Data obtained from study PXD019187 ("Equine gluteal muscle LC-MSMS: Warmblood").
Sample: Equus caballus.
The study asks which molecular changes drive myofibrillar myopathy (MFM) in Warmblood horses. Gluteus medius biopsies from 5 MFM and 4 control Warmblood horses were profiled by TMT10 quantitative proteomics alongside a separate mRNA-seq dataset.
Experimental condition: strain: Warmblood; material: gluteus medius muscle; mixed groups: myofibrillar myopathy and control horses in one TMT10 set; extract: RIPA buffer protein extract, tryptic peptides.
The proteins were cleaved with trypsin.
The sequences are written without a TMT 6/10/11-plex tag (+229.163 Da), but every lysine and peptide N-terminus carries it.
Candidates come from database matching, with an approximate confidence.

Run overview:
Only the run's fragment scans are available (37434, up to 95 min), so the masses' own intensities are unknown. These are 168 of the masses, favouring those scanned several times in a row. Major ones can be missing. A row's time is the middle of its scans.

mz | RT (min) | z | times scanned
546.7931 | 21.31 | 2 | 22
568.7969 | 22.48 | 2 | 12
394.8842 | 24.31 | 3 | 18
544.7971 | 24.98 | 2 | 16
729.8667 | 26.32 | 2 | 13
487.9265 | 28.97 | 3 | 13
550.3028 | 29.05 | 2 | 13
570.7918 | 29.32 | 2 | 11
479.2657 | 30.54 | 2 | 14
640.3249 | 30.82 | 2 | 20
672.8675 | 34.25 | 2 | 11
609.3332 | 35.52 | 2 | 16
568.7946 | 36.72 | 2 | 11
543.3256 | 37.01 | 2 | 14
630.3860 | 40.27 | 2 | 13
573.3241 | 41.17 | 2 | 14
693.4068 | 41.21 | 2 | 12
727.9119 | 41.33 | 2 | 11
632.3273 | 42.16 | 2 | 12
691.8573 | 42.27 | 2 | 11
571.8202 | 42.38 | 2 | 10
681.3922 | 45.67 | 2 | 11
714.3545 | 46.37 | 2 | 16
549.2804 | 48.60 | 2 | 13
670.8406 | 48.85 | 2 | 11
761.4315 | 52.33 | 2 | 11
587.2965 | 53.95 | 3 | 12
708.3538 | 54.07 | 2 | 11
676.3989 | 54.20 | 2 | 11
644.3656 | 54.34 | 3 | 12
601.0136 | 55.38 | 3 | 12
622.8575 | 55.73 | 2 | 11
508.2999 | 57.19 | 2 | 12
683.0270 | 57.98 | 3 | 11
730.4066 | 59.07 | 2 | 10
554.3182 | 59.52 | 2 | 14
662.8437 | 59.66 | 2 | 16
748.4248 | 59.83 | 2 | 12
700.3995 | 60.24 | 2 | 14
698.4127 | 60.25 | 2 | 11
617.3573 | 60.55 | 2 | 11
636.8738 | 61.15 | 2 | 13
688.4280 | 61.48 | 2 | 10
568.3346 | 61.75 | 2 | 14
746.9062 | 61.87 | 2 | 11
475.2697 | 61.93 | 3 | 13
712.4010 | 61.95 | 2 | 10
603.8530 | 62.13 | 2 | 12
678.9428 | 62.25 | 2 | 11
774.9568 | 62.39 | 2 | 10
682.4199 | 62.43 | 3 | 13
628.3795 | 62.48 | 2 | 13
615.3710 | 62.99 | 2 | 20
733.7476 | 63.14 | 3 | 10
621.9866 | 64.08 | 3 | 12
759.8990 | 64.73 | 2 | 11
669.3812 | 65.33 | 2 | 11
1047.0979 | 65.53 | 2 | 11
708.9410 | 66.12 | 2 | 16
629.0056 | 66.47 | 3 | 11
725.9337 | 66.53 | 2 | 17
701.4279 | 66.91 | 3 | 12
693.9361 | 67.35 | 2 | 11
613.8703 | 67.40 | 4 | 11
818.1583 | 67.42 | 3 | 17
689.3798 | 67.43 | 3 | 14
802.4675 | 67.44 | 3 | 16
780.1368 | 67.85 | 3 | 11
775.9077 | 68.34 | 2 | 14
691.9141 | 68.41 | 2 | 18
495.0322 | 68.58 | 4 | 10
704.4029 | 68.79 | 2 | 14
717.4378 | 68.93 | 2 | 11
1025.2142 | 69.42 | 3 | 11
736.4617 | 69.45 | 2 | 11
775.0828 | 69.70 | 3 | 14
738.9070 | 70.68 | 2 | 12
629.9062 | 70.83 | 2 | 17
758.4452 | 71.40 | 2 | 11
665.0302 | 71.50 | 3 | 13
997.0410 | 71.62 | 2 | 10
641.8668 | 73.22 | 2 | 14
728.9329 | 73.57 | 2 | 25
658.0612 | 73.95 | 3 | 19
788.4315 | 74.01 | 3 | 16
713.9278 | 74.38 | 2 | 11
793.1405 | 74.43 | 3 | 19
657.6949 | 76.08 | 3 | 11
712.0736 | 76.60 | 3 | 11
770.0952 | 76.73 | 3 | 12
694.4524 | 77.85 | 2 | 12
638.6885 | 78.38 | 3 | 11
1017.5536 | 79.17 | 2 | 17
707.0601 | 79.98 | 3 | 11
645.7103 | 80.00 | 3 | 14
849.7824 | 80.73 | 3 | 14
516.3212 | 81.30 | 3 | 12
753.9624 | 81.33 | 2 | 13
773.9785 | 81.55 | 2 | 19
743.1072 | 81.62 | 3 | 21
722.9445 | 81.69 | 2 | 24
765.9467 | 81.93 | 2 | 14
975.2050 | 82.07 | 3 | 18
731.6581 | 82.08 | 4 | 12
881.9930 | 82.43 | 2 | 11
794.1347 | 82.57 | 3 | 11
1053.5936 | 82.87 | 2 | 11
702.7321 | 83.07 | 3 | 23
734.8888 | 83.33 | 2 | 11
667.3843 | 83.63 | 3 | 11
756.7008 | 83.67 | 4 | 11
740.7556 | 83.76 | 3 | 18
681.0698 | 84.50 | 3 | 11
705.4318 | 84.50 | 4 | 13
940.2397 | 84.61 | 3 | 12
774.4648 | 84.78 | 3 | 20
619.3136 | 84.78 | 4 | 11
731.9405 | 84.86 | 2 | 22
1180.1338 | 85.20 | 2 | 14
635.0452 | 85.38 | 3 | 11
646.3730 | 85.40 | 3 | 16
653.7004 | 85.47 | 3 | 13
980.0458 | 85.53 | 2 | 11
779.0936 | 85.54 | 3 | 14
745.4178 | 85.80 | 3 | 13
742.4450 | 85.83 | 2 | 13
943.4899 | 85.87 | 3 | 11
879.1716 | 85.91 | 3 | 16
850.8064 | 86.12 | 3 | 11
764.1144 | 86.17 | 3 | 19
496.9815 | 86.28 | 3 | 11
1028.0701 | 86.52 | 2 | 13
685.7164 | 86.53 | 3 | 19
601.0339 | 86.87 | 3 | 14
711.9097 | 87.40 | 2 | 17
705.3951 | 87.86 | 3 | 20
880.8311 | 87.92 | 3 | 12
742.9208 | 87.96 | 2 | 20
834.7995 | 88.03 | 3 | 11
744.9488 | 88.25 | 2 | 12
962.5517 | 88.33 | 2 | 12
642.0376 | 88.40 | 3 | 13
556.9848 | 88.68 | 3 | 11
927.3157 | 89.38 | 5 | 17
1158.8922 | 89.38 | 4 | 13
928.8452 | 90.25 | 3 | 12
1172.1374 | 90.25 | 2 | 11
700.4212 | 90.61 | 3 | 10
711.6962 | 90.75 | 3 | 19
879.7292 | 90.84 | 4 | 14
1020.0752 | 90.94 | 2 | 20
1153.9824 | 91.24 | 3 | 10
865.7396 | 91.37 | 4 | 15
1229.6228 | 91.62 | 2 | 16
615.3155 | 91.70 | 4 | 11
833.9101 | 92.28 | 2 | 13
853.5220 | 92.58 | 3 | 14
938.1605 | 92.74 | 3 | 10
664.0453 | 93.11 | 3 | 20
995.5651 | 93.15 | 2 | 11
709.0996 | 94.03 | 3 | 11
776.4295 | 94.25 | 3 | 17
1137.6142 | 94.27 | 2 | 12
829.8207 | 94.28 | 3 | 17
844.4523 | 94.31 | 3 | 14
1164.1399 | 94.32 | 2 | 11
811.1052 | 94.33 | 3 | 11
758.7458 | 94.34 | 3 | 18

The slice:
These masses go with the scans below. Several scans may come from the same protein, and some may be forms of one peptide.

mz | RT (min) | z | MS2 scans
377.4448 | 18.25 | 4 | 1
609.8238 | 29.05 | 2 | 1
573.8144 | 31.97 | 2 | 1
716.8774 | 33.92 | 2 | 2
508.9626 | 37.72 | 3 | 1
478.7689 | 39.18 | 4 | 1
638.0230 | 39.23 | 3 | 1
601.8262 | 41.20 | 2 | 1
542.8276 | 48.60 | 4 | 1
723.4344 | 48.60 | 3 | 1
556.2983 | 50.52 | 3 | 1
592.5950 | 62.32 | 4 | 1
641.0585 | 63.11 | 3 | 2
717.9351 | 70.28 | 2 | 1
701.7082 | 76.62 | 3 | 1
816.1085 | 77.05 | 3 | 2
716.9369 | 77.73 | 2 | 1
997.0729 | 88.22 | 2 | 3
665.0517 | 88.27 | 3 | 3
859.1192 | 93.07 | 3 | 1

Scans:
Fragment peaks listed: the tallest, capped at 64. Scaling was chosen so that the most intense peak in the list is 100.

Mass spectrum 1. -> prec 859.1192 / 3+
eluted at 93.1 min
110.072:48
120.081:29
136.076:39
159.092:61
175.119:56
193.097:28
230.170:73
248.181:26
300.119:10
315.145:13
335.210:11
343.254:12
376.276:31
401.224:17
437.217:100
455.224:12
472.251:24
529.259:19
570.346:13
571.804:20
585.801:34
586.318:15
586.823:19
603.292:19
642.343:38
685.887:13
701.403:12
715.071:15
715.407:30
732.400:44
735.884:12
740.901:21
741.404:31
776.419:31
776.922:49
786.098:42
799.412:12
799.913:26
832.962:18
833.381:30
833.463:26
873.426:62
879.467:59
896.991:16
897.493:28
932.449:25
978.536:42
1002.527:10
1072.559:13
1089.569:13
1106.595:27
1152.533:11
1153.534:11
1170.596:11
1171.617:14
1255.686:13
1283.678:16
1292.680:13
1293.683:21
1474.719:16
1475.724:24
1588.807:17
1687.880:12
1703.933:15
Top hit: NREEDPSLLWQVFGSATGLAR 90%
From: Calcium voltage-gated channel auxiliary subunit alpha2delta 1 (CACNA2D1, A0A3Q2H0H3)
Peaks accounted for: 175.12 = y(1)+; 732.40 = y(8)+; 879.47 = y(9)+; 978.54 = y(10)+; 1106.60 = y(11)+; 1292.68 = y(12)+; 873.43 = b(5)+; 437.22 = b(5)++; 529.26 = b(7)++; 1170.60 = b(8)+; 585.80 = b(8)++; 1283.68 = b(9)+; 642.34 = b(9)++; 799.41 = b(11)++; 1089.57 = y(11)-NH3+; 1255.69 = a(9)+; 300.12 = internal DPS; 315.15 = internal WQ; 120.08 = immonium F; 159.09 = immonium W; 230.17 = tag ion; 1171.62 = b(8)+ 13C
Looks chimeric with: LAASEAATAISHQAIQILGGM[Oxidation]GYVTEMPAER (4+, m/z 858.69): 472.25 = y(4)+; 603.29 = y(5)+; 701.40 = b(5)+; 833.38 = y(7)+; 932.45 = y(8)+; 1152.53 = y(10)+

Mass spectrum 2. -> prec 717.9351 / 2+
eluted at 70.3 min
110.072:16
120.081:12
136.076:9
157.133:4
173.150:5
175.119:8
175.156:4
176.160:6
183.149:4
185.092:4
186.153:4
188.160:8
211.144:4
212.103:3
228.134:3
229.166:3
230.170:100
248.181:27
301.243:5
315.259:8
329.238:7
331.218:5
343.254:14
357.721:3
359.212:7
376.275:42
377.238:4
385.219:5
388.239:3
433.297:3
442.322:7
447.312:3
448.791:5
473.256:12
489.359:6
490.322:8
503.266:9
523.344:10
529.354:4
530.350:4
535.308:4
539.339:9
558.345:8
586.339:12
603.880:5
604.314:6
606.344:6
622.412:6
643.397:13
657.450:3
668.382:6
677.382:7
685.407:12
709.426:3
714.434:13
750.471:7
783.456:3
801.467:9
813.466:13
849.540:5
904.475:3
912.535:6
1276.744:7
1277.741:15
Top hit: ENLVQVFK 99%
From: Distal membrane arm assembly component 2 like (DMAC2L, A0A9L0S894)
Peaks accounted for: 376.28 = y(1)+; 523.34 = y(2)+; 622.41 = y(3)+; 750.47 = y(4)+; 849.54 = y(5)+; 359.21 = b(1)+; 473.26 = b(2)+; 586.34 = b(3)+; 685.41 = b(4)+; 813.47 = b(5)+; 912.54 = b(6)+; 668.38 = b(4)-NH3+; 331.22 = a(1)+; 558.35 = a(3)+; 709.43 = parent-NH3++; 120.08 = immonium F; 230.17 = tag ion

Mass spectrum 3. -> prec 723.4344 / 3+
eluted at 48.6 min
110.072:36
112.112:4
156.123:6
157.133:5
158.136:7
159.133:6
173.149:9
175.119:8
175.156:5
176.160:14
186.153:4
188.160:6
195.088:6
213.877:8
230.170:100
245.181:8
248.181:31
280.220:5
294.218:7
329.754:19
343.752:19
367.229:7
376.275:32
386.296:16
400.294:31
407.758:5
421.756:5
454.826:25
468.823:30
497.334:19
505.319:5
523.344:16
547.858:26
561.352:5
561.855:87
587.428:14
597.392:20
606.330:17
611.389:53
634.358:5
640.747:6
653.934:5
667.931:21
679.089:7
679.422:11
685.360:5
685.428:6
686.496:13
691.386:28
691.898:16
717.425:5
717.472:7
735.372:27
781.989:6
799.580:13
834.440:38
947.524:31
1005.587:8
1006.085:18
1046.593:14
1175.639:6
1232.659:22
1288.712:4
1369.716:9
Top hit: KVLHGEVIVEKDD 99%
From: Very-long-chain (3R)-3-hydroxyacyl-CoA dehydratase (HACD1, F7DHR4)
Peaks accounted for: 606.33 = y(3)+; 735.37 = y(4)+; 834.44 = y(5)+; 947.52 = y(6)+; 1046.59 = y(7)+; 1175.64 = y(8)+; 1232.66 = y(9)+; 1369.72 = y(10)+; 685.36 = y(10)++; 587.43 = b(1)+; 294.22 = b(1)++; 686.50 = b(2)+; 343.75 = b(2)++; 799.58 = b(3)+; 400.29 = b(3)++; 468.82 = b(4)++; 497.33 = b(5)++; 561.86 = b(6)++; 611.39 = b(7)++; 667.93 = b(8)++; 717.47 = b(9)++; 781.99 = b(10)++; 717.43 = parent-H2O+++; 195.09 = internal HG; 110.07 = immonium H; 230.17 = tag ion

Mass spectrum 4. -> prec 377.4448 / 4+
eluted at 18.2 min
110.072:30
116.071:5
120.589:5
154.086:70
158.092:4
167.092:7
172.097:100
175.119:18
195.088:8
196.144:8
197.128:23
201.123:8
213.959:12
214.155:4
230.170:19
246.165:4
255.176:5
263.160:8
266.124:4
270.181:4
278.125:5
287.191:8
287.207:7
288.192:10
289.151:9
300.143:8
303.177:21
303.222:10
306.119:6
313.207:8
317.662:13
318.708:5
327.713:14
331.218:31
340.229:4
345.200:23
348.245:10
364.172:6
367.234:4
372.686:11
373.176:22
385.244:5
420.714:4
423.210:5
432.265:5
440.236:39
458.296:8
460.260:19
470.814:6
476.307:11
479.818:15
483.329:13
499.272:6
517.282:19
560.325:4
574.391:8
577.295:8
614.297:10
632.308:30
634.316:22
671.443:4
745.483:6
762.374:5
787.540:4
Top hit: TEGDLQGHHQR 99%
From: Complex I intermediate-associated protein 30, mitochondrial (NDUFAF1, A0A9L0S654)
Peaks accounted for: 175.12 = y(1)+; 303.18 = y(2)+; 440.24 = y(3)+; 577.30 = y(4)+; 289.15 = y(4)++; 634.32 = y(5)+; 317.66 = y(5)++; 762.37 = y(6)+; 331.22 = b(1)+; 460.26 = b(2)+; 517.28 = b(3)+; 632.31 = b(4)+; 158.09 = y(1)-NH3+; 423.21 = y(3)-NH3+; 499.27 = b(3)-H2O+; 614.30 = b(4)-H2O+; 303.22 = a(1)+; 432.27 = a(2)+; 110.07 = immonium H; 230.17 = tag ion

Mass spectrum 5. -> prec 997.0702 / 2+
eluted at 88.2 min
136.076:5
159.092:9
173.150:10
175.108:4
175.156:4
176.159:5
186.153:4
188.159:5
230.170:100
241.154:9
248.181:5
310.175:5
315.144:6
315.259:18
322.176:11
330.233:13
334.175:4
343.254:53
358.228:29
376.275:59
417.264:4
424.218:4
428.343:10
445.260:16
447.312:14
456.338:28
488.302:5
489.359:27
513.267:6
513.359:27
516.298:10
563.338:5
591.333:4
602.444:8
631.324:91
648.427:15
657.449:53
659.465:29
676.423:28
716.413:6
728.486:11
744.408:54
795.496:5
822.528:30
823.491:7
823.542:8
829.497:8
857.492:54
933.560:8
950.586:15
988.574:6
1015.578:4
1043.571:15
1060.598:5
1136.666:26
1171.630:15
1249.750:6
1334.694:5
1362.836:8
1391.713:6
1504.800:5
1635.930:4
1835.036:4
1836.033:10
Top hit: QSADLIWQYGLLK 99%
From: Glutathione S-transferase LANCL1 (LANCL1, F6X0A7)
Peaks accounted for: 376.28 = y(1)+; 489.36 = y(2)+; 602.44 = y(3)+; 659.47 = y(4)+; 822.53 = y(5)+; 950.59 = y(6)+; 1136.67 = y(7)+; 1249.75 = y(8)+; 1362.84 = y(9)+; 1635.93 = y(12)+; 358.23 = b(1)+; 445.26 = b(2)+; 516.30 = b(3)+; 631.32 = b(4)+; 744.41 = b(5)+; 857.49 = b(6)+; 1043.57 = b(7)+; 1171.63 = b(8)+; 1334.69 = b(9)+; 1391.71 = b(10)+; 1504.80 = b(11)+; 933.56 = y(6)-NH3+; 330.23 = a(1)+; 417.26 = a(2)+; 488.30 = a(3)+; 716.41 = a(5)+; 829.50 = a(6)+; 1015.58 = a(7)+; 988.57 = parent-NH3++; 315.14 = internal WQ; 334.18 = internal YGL; 136.08 = immonium Y; 159.09 = immonium W; 230.17 = tag ion; 823.54 = y(5)+ 13C

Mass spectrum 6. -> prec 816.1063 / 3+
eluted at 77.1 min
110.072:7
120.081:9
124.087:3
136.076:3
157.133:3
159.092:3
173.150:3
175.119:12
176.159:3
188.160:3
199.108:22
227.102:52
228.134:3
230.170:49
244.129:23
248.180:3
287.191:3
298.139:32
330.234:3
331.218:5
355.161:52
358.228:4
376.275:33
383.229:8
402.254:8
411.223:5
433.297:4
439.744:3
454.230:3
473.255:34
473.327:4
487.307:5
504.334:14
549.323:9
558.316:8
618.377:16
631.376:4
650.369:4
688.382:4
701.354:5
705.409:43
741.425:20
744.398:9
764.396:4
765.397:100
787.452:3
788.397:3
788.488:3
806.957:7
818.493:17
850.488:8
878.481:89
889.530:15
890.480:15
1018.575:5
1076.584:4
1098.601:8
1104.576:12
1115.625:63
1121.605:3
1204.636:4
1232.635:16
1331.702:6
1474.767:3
Top hit: TAFTDLPEQVPEAISNQK 99%
From: Syntrophin beta 1 (SNTB1, A0A5F5PNE8)
Peaks accounted for: 376.28 = y(1)+; 504.33 = y(2)+; 618.38 = y(3)+; 705.41 = y(4)+; 818.49 = y(5)+; 889.53 = y(6)+; 1018.58 = y(7)+; 1115.63 = y(8)+; 558.32 = y(8)++; 331.22 = b(1)+; 402.25 = b(2)+; 549.32 = b(3)+; 650.37 = b(4)+; 765.40 = b(5)+; 878.48 = b(6)+; 1104.58 = b(8)+; 1232.64 = b(9)+; 1331.70 = b(10)+; 487.31 = y(2)-NH3+; 688.38 = y(4)-NH3+; 1098.60 = y(8)-NH3+; 850.49 = a(6)+; 1076.58 = a(8)+; 1204.64 = a(9)+; 199.11 = internal PE-CO; 227.10 = internal PE; 228.13 = internal QV; 298.14 = internal PEA; 355.16 = internal PEQ; 411.22 = internal PEAI; 454.23 = internal PEQV; 120.08 = immonium F; 230.17 = tag ion

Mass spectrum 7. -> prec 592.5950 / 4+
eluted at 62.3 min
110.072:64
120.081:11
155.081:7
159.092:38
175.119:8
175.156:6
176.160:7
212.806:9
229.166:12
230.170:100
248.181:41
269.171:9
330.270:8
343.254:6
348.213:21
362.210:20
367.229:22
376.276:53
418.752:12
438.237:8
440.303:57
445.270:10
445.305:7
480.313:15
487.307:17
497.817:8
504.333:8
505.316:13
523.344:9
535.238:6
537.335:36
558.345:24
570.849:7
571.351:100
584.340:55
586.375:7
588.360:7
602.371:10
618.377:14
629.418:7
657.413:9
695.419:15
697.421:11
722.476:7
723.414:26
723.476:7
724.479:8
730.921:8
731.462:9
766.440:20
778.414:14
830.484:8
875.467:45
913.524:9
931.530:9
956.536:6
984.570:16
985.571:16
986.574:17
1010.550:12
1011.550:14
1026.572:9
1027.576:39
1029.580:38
Top hit: HLGWLAEKVPGESEK 99%
From: Syntrophin beta 1 (SNTB1, A0A5F5PNE8)
Peaks accounted for: 376.28 = y(1)+; 505.32 = y(2)+; 778.41 = y(5)+; 875.47 = y(6)+; 438.24 = y(6)++; 730.92 = y(9)++; 766.44 = y(10)++; 367.23 = b(1)+; 480.31 = b(2)+; 537.34 = b(3)+; 269.17 = b(3)++; 723.41 = b(4)+; 362.21 = b(4)++; 418.75 = b(5)++; 697.42 = b(8)++; 487.31 = y(2)-H2O+; 445.27 = b(6)-H2O++; 695.42 = a(4)+; 558.35 = internal AEK; 586.38 = internal EKV; 657.41 = internal AEKV; 110.07 = immonium H; 159.09 = immonium W; 230.17 = tag ion

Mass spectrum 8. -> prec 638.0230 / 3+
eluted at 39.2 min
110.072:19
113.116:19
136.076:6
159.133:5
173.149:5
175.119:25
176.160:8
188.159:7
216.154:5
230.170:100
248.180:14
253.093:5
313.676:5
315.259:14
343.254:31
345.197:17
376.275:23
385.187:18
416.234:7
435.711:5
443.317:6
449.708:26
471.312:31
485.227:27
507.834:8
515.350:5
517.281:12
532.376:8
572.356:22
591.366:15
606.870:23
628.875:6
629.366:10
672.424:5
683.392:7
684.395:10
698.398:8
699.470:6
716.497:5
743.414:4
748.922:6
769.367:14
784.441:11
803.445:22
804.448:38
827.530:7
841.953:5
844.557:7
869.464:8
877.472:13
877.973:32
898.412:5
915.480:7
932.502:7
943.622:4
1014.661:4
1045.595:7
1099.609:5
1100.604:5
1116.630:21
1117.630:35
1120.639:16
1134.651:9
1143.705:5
Top hit: DATHDEAVQALKR 99%
From: Syntrophin beta 1 (SNTB1, A0A5F5PNE8)
Peaks accounted for: 175.12 = y(1)+; 532.38 = y(2)+; 716.50 = y(4)+; 844.56 = y(5)+; 943.62 = y(6)+; 1014.66 = y(7)+; 507.83 = y(7)++; 1143.71 = y(8)+; 572.36 = y(8)++; 698.40 = y(10)++; 748.92 = y(11)++; 784.44 = y(12)++; 345.20 = b(1)+; 416.23 = b(2)+; 517.28 = b(3)+; 769.37 = b(5)+; 385.19 = b(5)++; 898.41 = b(6)+; 449.71 = b(6)++; 485.23 = b(7)++; 515.35 = y(2)-NH3+; 699.47 = y(4)-NH3+; 827.53 = y(5)-NH3+; 110.07 = immonium H; 230.17 = tag ion

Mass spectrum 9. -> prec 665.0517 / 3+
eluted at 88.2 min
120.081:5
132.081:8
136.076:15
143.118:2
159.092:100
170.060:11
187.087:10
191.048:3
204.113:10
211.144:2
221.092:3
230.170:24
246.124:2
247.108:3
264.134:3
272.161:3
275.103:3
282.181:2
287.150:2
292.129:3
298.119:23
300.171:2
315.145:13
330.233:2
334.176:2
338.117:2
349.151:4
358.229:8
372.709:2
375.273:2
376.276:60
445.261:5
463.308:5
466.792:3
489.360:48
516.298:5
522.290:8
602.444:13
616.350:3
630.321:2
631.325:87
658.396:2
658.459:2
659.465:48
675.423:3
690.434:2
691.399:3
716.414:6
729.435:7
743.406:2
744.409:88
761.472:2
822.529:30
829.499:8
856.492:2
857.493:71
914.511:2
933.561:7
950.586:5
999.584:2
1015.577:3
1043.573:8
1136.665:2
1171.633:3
The same neutral mass as scan 5, in a different charge state and at about the same time. The peaks in common include that scan's b(8)+, y(1)+, y(2)+, y(3)+, y(4)+, y(5)+, y(6)+ and y(7)+.
Top hit: QSADLIWQYGLLK 99%
From: Glutathione S-transferase LANCL1 (LANCL1, F6X0A7)
Peaks accounted for: 376.28 = y(1)+; 489.36 = y(2)+; 602.44 = y(3)+; 659.47 = y(4)+; 330.23 = y(4)++; 822.53 = y(5)+; 950.59 = y(6)+; 1136.67 = y(7)+; 358.23 = b(1)+; 445.26 = b(2)+; 516.30 = b(3)+; 631.33 = b(4)+; 744.41 = b(5)+; 857.49 = b(6)+; 1043.57 = b(7)+; 1171.63 = b(8)+; 933.56 = y(6)-NH3+; 716.41 = a(5)+; 829.50 = a(6)+; 1015.58 = a(7)+; 221.09 = internal YG; 264.13 = internal QY-CO; 287.15 = internal WQ-CO; 292.13 = internal QY; 300.17 = internal IW; 315.15 = internal WQ; 334.18 = internal YGL; 349.15 = internal QYG; 136.08 = immonium Y; 159.09 = immonium W; 230.17 = tag ion

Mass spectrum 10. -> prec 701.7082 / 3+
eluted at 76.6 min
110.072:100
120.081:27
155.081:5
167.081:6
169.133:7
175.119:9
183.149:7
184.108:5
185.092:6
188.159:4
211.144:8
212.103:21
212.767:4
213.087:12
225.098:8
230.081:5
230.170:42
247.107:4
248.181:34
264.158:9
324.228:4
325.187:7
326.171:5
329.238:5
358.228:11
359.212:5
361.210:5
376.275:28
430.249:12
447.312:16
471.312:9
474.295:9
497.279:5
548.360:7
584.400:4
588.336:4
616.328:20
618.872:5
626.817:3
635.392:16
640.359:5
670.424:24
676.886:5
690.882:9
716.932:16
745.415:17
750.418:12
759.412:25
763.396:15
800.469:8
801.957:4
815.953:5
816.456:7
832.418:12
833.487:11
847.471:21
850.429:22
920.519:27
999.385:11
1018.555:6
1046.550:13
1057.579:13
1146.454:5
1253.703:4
Top hit: EAWFSPVHSYPLLATR 99%
From: Syntrophin beta 1 (SNTB1, A0A5F5PNE8)
Peaks accounted for: 175.12 = y(1)+; 670.42 = y(6)+; 833.49 = y(7)+; 920.52 = y(8)+; 1057.58 = y(9)+; 1253.70 = y(11)+; 359.21 = b(1)+; 430.25 = b(2)+; 616.33 = b(3)+; 763.40 = b(4)+; 850.43 = b(5)+; 1046.55 = b(7)+; 816.46 = y(7)-NH3+; 832.42 = b(5)-H2O+; 626.82 = b(9)-H2O++; 588.34 = a(3)+; 1018.56 = a(7)+; 167.08 = internal SP-H2O; 183.15 = internal PL-CO; 185.09 = internal SP; 211.14 = internal PL; 225.10 = internal HS; 324.23 = internal PLL; 110.07 = immonium H; 120.08 = immonium F; 230.17 = tag ion

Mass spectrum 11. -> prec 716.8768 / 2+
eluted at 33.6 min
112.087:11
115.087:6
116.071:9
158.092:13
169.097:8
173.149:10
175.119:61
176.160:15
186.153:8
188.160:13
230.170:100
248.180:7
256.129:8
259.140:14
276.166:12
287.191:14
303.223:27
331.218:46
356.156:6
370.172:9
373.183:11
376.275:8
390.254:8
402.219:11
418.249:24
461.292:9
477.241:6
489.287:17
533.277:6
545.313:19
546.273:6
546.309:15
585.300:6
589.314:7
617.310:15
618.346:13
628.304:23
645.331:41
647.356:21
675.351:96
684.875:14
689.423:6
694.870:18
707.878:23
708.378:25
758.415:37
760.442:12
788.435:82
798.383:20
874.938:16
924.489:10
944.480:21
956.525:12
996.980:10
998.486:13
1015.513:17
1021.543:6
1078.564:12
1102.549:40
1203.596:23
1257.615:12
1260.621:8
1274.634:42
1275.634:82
Top hit: TSAGELPASNTR 99%
From: Fibronectin type III and SPRY domain containing 2 (FSD2, F6X2R5)
Peaks accounted for: 175.12 = y(1)+; 276.17 = y(2)+; 477.24 = y(4)+; 645.33 = y(6)+; 758.42 = y(7)+; 944.48 = y(9)+; 1015.51 = y(10)+; 1102.55 = y(11)+; 331.22 = b(1)+; 418.25 = b(2)+; 489.29 = b(3)+; 546.31 = b(4)+; 675.35 = b(5)+; 788.44 = b(6)+; 956.53 = b(8)+; 158.09 = y(1)-NH3+; 259.14 = y(2)-NH3+; 373.18 = y(3)-NH3+; 628.30 = y(6)-NH3+; 998.49 = y(10)-NH3+; 303.22 = a(1)+; 390.25 = a(2)+; 461.29 = a(3)+; 647.36 = a(5)+; 760.44 = a(6)+; 707.88 = parent-H2O++; 169.10 = internal PA; 256.13 = internal PAS; 370.17 = internal PASN; 112.09 = immonium R-NH3; 230.17 = tag ion; 708.38 = parent-H2O++ 13C

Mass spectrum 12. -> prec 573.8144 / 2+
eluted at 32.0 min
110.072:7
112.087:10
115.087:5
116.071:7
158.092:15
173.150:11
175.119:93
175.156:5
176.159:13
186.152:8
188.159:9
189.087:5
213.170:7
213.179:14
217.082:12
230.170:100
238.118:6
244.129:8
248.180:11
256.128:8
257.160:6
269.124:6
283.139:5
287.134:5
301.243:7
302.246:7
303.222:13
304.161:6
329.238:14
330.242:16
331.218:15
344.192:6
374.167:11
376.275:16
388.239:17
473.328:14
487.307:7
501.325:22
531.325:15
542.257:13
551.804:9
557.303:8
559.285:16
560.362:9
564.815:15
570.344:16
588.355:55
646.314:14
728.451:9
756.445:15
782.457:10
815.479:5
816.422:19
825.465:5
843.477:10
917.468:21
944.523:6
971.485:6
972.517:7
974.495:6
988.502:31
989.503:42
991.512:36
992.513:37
Top hit: TGLSPASER 99%
From: Fibronectin type III and SPRY domain containing 2 (FSD2, F6X2R5)
Peaks accounted for: 175.12 = y(1)+; 304.16 = y(2)+; 559.29 = y(5)+; 646.31 = y(6)+; 816.42 = y(8)+; 331.22 = b(1)+; 388.24 = b(2)+; 501.33 = b(3)+; 588.36 = b(4)+; 756.45 = b(6)+; 843.48 = b(7)+; 972.52 = b(8)+; 158.09 = y(1)-NH3+; 287.13 = y(2)-NH3+; 374.17 = y(3)-NH3+; 542.26 = y(5)-NH3+; 570.34 = b(4)-H2O+; 825.47 = b(7)-H2O+; 303.22 = a(1)+; 473.33 = a(3)+; 560.36 = a(4)+; 728.45 = a(6)+; 815.48 = a(7)+; 944.52 = a(8)+; 564.82 = parent-H2O++; 189.09 = internal SE-CO; 217.08 = internal SE; 238.12 = internal SPA-H2O; 256.13 = internal SPA; 112.09 = immonium R-NH3; 230.17 = tag ion

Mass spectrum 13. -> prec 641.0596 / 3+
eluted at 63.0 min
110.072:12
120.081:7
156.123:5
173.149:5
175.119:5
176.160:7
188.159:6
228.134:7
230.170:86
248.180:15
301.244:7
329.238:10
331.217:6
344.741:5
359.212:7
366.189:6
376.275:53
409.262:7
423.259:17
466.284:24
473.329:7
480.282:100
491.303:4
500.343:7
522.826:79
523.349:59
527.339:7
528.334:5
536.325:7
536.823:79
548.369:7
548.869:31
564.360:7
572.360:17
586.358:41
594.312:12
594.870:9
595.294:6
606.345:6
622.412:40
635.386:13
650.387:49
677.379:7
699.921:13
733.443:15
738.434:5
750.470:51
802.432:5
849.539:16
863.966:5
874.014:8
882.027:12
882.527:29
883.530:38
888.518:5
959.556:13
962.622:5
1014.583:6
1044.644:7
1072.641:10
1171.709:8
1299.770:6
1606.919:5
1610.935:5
Compared with scan 2, the neutral mass is about 486.30 Da heavier. Shared peaks include that scan's b(1)+, y(1)+, y(2)+, y(3)+, y(4)+ and y(5)+. Moved by the same mass: scan 2's b(2)+ to 959.56 (b(4)+ here), b(3)+ to 1072.64 (b(5)+ here), b(4)+ to 1171.71 (b(6)+ here), b(5)+ to 1299.77 (b(7)+ here).
Top hit: EKENLVQVFK 99%
From: Distal membrane arm assembly component 2 like (DMAC2L, A0A9L0S894)
Peaks accounted for: 376.28 = y(1)+; 523.35 = y(2)+; 622.41 = y(3)+; 750.47 = y(4)+; 849.54 = y(5)+; 962.62 = y(6)+; 359.21 = b(1)+; 423.26 = b(3)++; 959.56 = b(4)+; 480.28 = b(4)++; 1072.64 = b(5)+; 536.82 = b(5)++; 1171.71 = b(6)+; 586.36 = b(6)++; 1299.77 = b(7)+; 650.39 = b(7)++; 699.92 = b(8)++; 733.44 = y(4)-NH3+; 331.22 = a(1)+; 1044.64 = a(5)+; 635.39 = parent-NH3+++; 228.13 = internal NL; 120.08 = immonium F; 230.17 = tag ion

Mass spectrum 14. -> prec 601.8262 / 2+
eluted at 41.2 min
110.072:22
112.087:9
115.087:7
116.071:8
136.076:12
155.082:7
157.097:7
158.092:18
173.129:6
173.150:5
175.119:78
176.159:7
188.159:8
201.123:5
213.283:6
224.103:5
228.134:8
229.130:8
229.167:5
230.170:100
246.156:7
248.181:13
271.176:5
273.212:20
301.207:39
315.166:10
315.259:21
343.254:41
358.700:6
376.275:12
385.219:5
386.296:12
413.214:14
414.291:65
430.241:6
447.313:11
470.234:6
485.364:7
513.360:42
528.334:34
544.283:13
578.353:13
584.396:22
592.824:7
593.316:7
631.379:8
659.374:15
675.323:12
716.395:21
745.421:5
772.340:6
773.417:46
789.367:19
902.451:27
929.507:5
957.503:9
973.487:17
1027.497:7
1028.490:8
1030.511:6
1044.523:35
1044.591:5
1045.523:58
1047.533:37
Top hit: ALNMGGPSAR 99%
From: Fibronectin type III and SPRY domain containing 2 (FSD2, F6X2R5)
Peaks accounted for: 175.12 = y(1)+; 246.16 = y(2)+; 430.24 = y(4)+; 544.28 = y(6)+; 675.32 = y(7)+; 789.37 = y(8)+; 902.45 = y(9)+; 301.21 = b(1)+; 414.29 = b(2)+; 528.33 = b(3)+; 659.37 = b(4)+; 716.40 = b(5)+; 773.42 = b(6)+; 957.50 = b(8)+; 158.09 = y(1)-NH3+; 229.13 = y(2)-NH3+; 413.21 = y(4)-NH3+; 470.23 = y(5)-NH3+; 772.34 = y(8)-NH3+; 273.21 = a(1)+; 386.30 = a(2)+; 631.38 = a(4)+; 745.42 = a(6)+; 929.51 = a(8)+; 592.82 = parent-H2O++; 593.32 = parent-NH3++; 155.08 = internal GP; 228.13 = internal LN; 112.09 = immonium R-NH3; 230.17 = tag ion

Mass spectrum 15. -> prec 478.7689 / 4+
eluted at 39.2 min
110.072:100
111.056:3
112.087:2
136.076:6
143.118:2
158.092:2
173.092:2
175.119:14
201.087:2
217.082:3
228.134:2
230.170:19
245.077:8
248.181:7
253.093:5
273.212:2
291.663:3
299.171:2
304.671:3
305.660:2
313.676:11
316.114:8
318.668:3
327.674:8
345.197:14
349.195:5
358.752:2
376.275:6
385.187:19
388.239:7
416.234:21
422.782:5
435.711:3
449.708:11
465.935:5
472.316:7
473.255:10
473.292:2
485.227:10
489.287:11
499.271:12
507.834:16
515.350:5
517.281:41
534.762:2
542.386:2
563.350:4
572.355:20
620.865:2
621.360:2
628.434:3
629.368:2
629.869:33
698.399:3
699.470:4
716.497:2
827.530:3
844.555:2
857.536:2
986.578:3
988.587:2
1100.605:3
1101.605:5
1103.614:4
The same neutral mass as scan 8, in a different charge state and at about the same time. Shared peaks include that scan's b(6)++, b(7)++, y(1)+, y(4)+, y(5)+, y(7)++, y(8)++ and y(10)++.
Top hit: DATHDEAVQALKR 99%
From: Syntrophin beta 1 (SNTB1, A0A5F5PNE8)
Peaks accounted for: 175.12 = y(1)+; 716.50 = y(4)+; 358.75 = y(4)++; 844.56 = y(5)+; 422.78 = y(5)++; 472.32 = y(6)++; 507.83 = y(7)++; 572.36 = y(8)++; 629.87 = y(9)++; 698.40 = y(10)++; 465.94 = y(10)+++; 345.20 = b(1)+; 416.23 = b(2)+; 517.28 = b(3)+; 327.67 = b(4)++; 385.19 = b(5)++; 449.71 = b(6)++; 485.23 = b(7)++; 534.76 = b(8)++; 158.09 = y(1)-NH3+; 515.35 = y(2)-NH3+; 628.43 = y(3)-NH3+; 699.47 = y(4)-NH3+; 827.53 = y(5)-NH3+; 563.35 = y(8)-H2O++; 620.87 = y(9)-H2O++; 621.36 = y(9)-NH3++; 499.27 = b(3)-H2O+; 318.67 = b(4)-H2O++; 388.24 = a(2)+; 489.29 = a(3)+; 173.09 = internal AT; 201.09 = internal EA; 217.08 = internal DE-CO; 228.13 = internal VQ; 245.08 = internal DE; 253.09 = internal HD; 299.17 = internal AVQ; 316.11 = internal DEA; 542.39 = internal ALK; 110.07 = immonium H; 112.09 = immonium R-NH3; 230.17 = tag ion

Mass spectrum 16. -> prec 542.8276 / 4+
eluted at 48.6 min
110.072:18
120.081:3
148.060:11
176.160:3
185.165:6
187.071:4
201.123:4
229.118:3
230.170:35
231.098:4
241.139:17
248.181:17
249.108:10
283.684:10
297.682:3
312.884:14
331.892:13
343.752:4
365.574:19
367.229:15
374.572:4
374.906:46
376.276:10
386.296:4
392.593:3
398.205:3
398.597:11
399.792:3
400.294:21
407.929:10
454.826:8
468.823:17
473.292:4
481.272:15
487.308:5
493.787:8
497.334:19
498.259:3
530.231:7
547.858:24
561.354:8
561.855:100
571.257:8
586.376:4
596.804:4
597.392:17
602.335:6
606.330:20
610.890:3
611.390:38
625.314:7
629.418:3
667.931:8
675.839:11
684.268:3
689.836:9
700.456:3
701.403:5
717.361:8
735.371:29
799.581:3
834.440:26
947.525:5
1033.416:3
The same neutral mass as scan 3, at another charge and at about the same time. Recurring here: scan 3's b(5)++, b(6)++, b(7)++, b(8)++, y(3)+, y(4)+, y(5)+ and y(6)+.
Top hit: KVLHGEVIVEKDD 99%
From: Very-long-chain (3R)-3-hydroxyacyl-CoA dehydratase (HACD1, F7DHR4)
Peaks accounted for: 606.33 = y(3)+; 735.37 = y(4)+; 834.44 = y(5)+; 947.53 = y(6)+; 343.75 = b(2)++; 799.58 = b(3)+; 400.29 = b(3)++; 468.82 = b(4)++; 312.88 = b(4)+++; 497.33 = b(5)++; 331.89 = b(5)+++; 561.86 = b(6)++; 374.91 = b(6)+++; 611.39 = b(7)++; 407.93 = b(7)+++; 667.93 = b(8)++; 717.36 = y(4)-H2O+; 187.07 = internal GE; 201.12 = internal EV-CO; 229.12 = internal EV; 473.29 = internal KD; 487.31 = internal EK; 586.38 = internal VEK; 602.34 = internal EKD; 701.40 = internal VEKD; 110.07 = immonium H; 230.17 = tag ion

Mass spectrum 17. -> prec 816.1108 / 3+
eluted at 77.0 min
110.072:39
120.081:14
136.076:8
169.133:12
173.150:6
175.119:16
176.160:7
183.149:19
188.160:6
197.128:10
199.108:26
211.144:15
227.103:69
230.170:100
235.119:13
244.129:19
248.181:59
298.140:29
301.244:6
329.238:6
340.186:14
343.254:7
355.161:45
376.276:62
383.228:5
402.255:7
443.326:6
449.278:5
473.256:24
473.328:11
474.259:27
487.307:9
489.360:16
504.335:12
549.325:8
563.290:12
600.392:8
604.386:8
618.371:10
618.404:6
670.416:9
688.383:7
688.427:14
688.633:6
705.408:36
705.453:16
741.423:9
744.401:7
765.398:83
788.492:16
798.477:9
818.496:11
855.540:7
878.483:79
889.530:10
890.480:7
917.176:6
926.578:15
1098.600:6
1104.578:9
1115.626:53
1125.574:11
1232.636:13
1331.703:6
Same precursor as scan 6 and at about the same time. Shared peaks include that scan's b(10)+, y(1)+, y(2)+, y(3)+, y(4)+, y(5)+, y(6)+ and y(8)+.
Top hit: TAFTDLPEQVPEAISNQK 99%
From: Syntrophin beta 1 (SNTB1, A0A5F5PNE8)
Peaks accounted for: 376.28 = y(1)+; 504.34 = y(2)+; 618.37 = y(3)+; 705.41 = y(4)+; 818.50 = y(5)+; 889.53 = y(6)+; 1115.63 = y(8)+; 402.26 = b(2)+; 549.33 = b(3)+; 765.40 = b(5)+; 878.48 = b(6)+; 1104.58 = b(8)+; 1232.64 = b(9)+; 1331.70 = b(10)+; 487.31 = y(2)-NH3+; 688.38 = y(4)-NH3+; 1098.60 = y(8)-NH3+; 298.14 = internal PEA; 340.19 = internal LPE; 355.16 = internal PEQ; 120.08 = immonium F; 230.17 = tag ion

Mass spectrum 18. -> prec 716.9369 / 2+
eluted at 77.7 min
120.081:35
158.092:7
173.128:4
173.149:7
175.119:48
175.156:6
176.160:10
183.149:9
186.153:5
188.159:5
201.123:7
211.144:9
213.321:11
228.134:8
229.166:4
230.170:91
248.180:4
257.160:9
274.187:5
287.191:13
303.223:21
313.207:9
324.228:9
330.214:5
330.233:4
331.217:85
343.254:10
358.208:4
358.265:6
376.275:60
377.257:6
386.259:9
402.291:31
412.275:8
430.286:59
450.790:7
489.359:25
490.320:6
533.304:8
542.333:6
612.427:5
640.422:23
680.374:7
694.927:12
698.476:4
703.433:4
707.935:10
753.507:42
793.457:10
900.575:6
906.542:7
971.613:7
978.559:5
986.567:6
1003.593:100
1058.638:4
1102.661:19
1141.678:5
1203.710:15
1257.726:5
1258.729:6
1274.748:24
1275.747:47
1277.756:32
Top hit: TVPLLFASTVR 99%
From: Arachidonate--CoA ligase (SLC27A4, A0A9L0RBB4)
Peaks accounted for: 175.12 = y(1)+; 274.19 = y(2)+; 533.30 = y(5)+; 680.37 = y(6)+; 793.46 = y(7)+; 906.54 = y(8)+; 1003.59 = y(9)+; 1102.66 = y(10)+; 331.22 = b(1)+; 430.29 = b(2)+; 640.42 = b(4)+; 753.51 = b(5)+; 900.58 = b(6)+; 971.61 = b(7)+; 1058.64 = b(8)+; 158.09 = y(1)-NH3+; 257.16 = y(2)-NH3+; 358.21 = y(3)-NH3+; 986.57 = y(9)-NH3+; 412.28 = b(2)-H2O+; 1141.68 = b(9)-H2O+; 303.22 = a(1)+; 402.29 = a(2)+; 612.43 = a(4)+; 707.94 = parent-H2O++; 173.13 = internal TV-CO; 183.15 = internal PL-CO; 201.12 = internal TV; 211.14 = internal PL; 324.23 = internal PLL; 542.33 = internal PLLFA; 120.08 = immonium F; 230.17 = tag ion

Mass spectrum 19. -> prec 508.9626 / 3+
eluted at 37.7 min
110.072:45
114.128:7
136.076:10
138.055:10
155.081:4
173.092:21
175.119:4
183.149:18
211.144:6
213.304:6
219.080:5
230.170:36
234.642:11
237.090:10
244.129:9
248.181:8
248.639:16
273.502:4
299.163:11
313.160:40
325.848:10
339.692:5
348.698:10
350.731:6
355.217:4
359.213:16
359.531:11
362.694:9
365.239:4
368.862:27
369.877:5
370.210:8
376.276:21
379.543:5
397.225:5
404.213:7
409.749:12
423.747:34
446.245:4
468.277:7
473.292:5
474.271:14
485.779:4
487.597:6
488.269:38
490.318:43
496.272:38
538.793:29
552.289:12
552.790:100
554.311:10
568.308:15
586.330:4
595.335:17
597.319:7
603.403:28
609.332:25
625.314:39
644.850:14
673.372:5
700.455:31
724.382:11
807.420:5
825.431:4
Top hit: EHEVTPLNK 99%
From: Fibronectin type III and SPRY domain containing 2 (FSD2, F6X2R5)
Peaks accounted for: 376.28 = y(1)+; 490.32 = y(2)+; 603.40 = y(3)+; 700.46 = y(4)+; 350.73 = y(4)++; 359.21 = b(1)+; 496.27 = b(2)+; 248.64 = b(2)++; 625.31 = b(3)+; 313.16 = b(3)++; 724.38 = b(4)+; 362.69 = b(4)++; 825.43 = b(5)+; 473.29 = y(2)-NH3+; 807.42 = b(5)-H2O+; 404.21 = b(5)-H2O++; 468.28 = a(2)+; 597.32 = a(3)+; 110.07 = immonium H; 230.17 = tag ion

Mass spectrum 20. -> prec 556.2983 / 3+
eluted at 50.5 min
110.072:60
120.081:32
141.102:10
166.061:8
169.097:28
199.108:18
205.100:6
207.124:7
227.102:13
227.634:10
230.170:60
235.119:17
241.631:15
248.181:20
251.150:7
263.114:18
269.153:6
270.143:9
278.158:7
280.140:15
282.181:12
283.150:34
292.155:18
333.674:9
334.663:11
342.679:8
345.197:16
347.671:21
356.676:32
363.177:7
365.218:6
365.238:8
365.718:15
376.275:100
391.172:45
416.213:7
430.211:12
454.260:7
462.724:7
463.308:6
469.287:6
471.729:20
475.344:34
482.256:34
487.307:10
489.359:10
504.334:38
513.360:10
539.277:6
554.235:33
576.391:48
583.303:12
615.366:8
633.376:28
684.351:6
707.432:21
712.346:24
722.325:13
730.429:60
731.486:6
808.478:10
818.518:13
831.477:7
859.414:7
Top hit: DHTEFTMTVK 99%
From: Fibronectin type III and SPRY domain containing 2 (FSD2, F6X2R5)
Peaks accounted for: 376.28 = y(1)+; 475.34 = y(2)+; 576.39 = y(3)+; 707.43 = y(4)+; 808.48 = y(5)+; 345.20 = b(1)+; 482.26 = b(2)+; 241.63 = b(2)++; 583.30 = b(3)+; 292.16 = b(3)++; 712.35 = b(4)+; 356.68 = b(4)++; 859.41 = b(5)+; 430.21 = b(5)++; 283.15 = b(3)-H2O++; 347.67 = b(4)-H2O++; 471.73 = b(6)-H2O++; 454.26 = a(2)+; 684.35 = a(4)+; 110.07 = immonium H; 120.08 = immonium F; 230.17 = tag ion

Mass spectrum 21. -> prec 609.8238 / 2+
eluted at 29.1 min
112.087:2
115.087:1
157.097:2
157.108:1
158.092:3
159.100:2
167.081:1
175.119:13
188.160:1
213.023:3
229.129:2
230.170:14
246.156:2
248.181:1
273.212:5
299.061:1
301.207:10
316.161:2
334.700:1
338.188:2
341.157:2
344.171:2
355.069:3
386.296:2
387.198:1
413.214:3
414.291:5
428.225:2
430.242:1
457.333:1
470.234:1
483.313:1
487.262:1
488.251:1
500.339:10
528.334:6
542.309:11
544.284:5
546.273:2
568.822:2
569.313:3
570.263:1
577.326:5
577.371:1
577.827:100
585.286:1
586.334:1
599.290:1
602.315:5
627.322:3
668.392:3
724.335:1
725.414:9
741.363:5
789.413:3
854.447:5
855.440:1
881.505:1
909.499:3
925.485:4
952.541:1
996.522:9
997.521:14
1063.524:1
Relative to scan 14, this peptide measures about 16.00 Da heavier. Recurring here: that scan's b(1)+, b(2)+, b(3)+, y(1)+, y(2)+, y(4)+ and y(6)+. Moved by the same mass: that scan's b(6)+ to 789.41.
Top hit: ALNM[Oxidation]GGPSAR 99%
From: Fibronectin type III and SPRY domain containing 2 (FSD2, F6X2R5)
Peaks accounted for: 175.12 = y(1)+; 246.16 = y(2)+; 430.24 = y(4)+; 487.26 = y(5)+; 544.28 = y(6)+; 301.21 = b(1)+; 414.29 = b(2)+; 528.33 = b(3)+; 789.41 = b(6)+; 157.11 = y(1)-H2O+; 158.09 = y(1)-NH3+; 229.13 = y(2)-NH3+; 316.16 = y(3)-NH3+; 413.21 = y(4)-NH3+; 470.23 = y(5)-NH3+; 627.32 = y(7)-CH4SO+; 741.36 = y(8)-CH4SO+; 854.45 = y(9)-CH4SO+; 668.39 = b(5)-CH4SO+; 725.41 = b(6)-CH4SO+; 909.50 = b(8)-CH4SO+; 273.21 = a(1)+; 386.30 = a(2)+; 500.34 = a(3)+; 577.83 = parent-CH4SO++; 112.09 = immonium R-NH3; 230.17 = tag ion; 855.44 = y(9)-CH4SO+ 13C

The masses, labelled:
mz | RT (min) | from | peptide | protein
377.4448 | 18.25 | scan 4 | TEGDLQGHHQR | NDUFAF1
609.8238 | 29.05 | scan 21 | ALNM[Oxidation]GGPSAR | FSD2
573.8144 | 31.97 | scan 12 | TGLSPASER | FSD2
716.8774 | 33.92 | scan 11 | TSAGELPASNTR | FSD2
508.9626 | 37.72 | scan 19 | EHEVTPLNK | FSD2
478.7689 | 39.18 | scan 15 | DATHDEAVQALKR | SNTB1
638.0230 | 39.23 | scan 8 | DATHDEAVQALKR | SNTB1
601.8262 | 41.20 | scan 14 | ALNMGGPSAR | FSD2
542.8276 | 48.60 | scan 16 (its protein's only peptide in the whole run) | KVLHGEVIVEKDD | HACD1 (rests on one peptide)
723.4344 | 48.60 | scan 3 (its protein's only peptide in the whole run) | KVLHGEVIVEKDD | HACD1 (rests on one peptide)
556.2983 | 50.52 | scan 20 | DHTEFTMTVK | FSD2
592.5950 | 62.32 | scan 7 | HLGWLAEKVPGESEK | SNTB1
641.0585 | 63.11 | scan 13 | EKENLVQVFK | DMAC2L
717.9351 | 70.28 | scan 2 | ENLVQVFK | DMAC2L
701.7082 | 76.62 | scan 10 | EAWFSPVHSYPLLATR | SNTB1
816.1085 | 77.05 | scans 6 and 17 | TAFTDLPEQVPEAISNQK | SNTB1
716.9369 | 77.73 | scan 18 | TVPLLFASTVR | SLC27A4
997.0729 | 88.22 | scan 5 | QSADLIWQYGLLK | LANCL1
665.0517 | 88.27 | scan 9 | QSADLIWQYGLLK | LANCL1
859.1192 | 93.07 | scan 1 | NREEDPSLLWQVFGSATGLAR | CACNA2D1

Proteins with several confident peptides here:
- Scans 2 and 13: 2 peptides of Distal membrane arm assembly component 2 like (DMAC2L, A0A9L0S894). These scans cover residues 302-311 of its 324 residues.
- Scans 6, 7, 8, 10, 15 and 17: 4 peptides of Syntrophin beta 1 (SNTB1, A0A5F5PNE8). These scans cover residues 93-110, 170-182, 361-375 and 400-415 of its 574 residues.
- Scans 11, 12, 14, 19, 20 and 21: 5 peptides of Fibronectin type III and SPRY domain containing 2 (FSD2, F6X2R5). These scans cover residues 202-210, 423-432, 457-465, 547-556 and 596-607 of its 752 residues.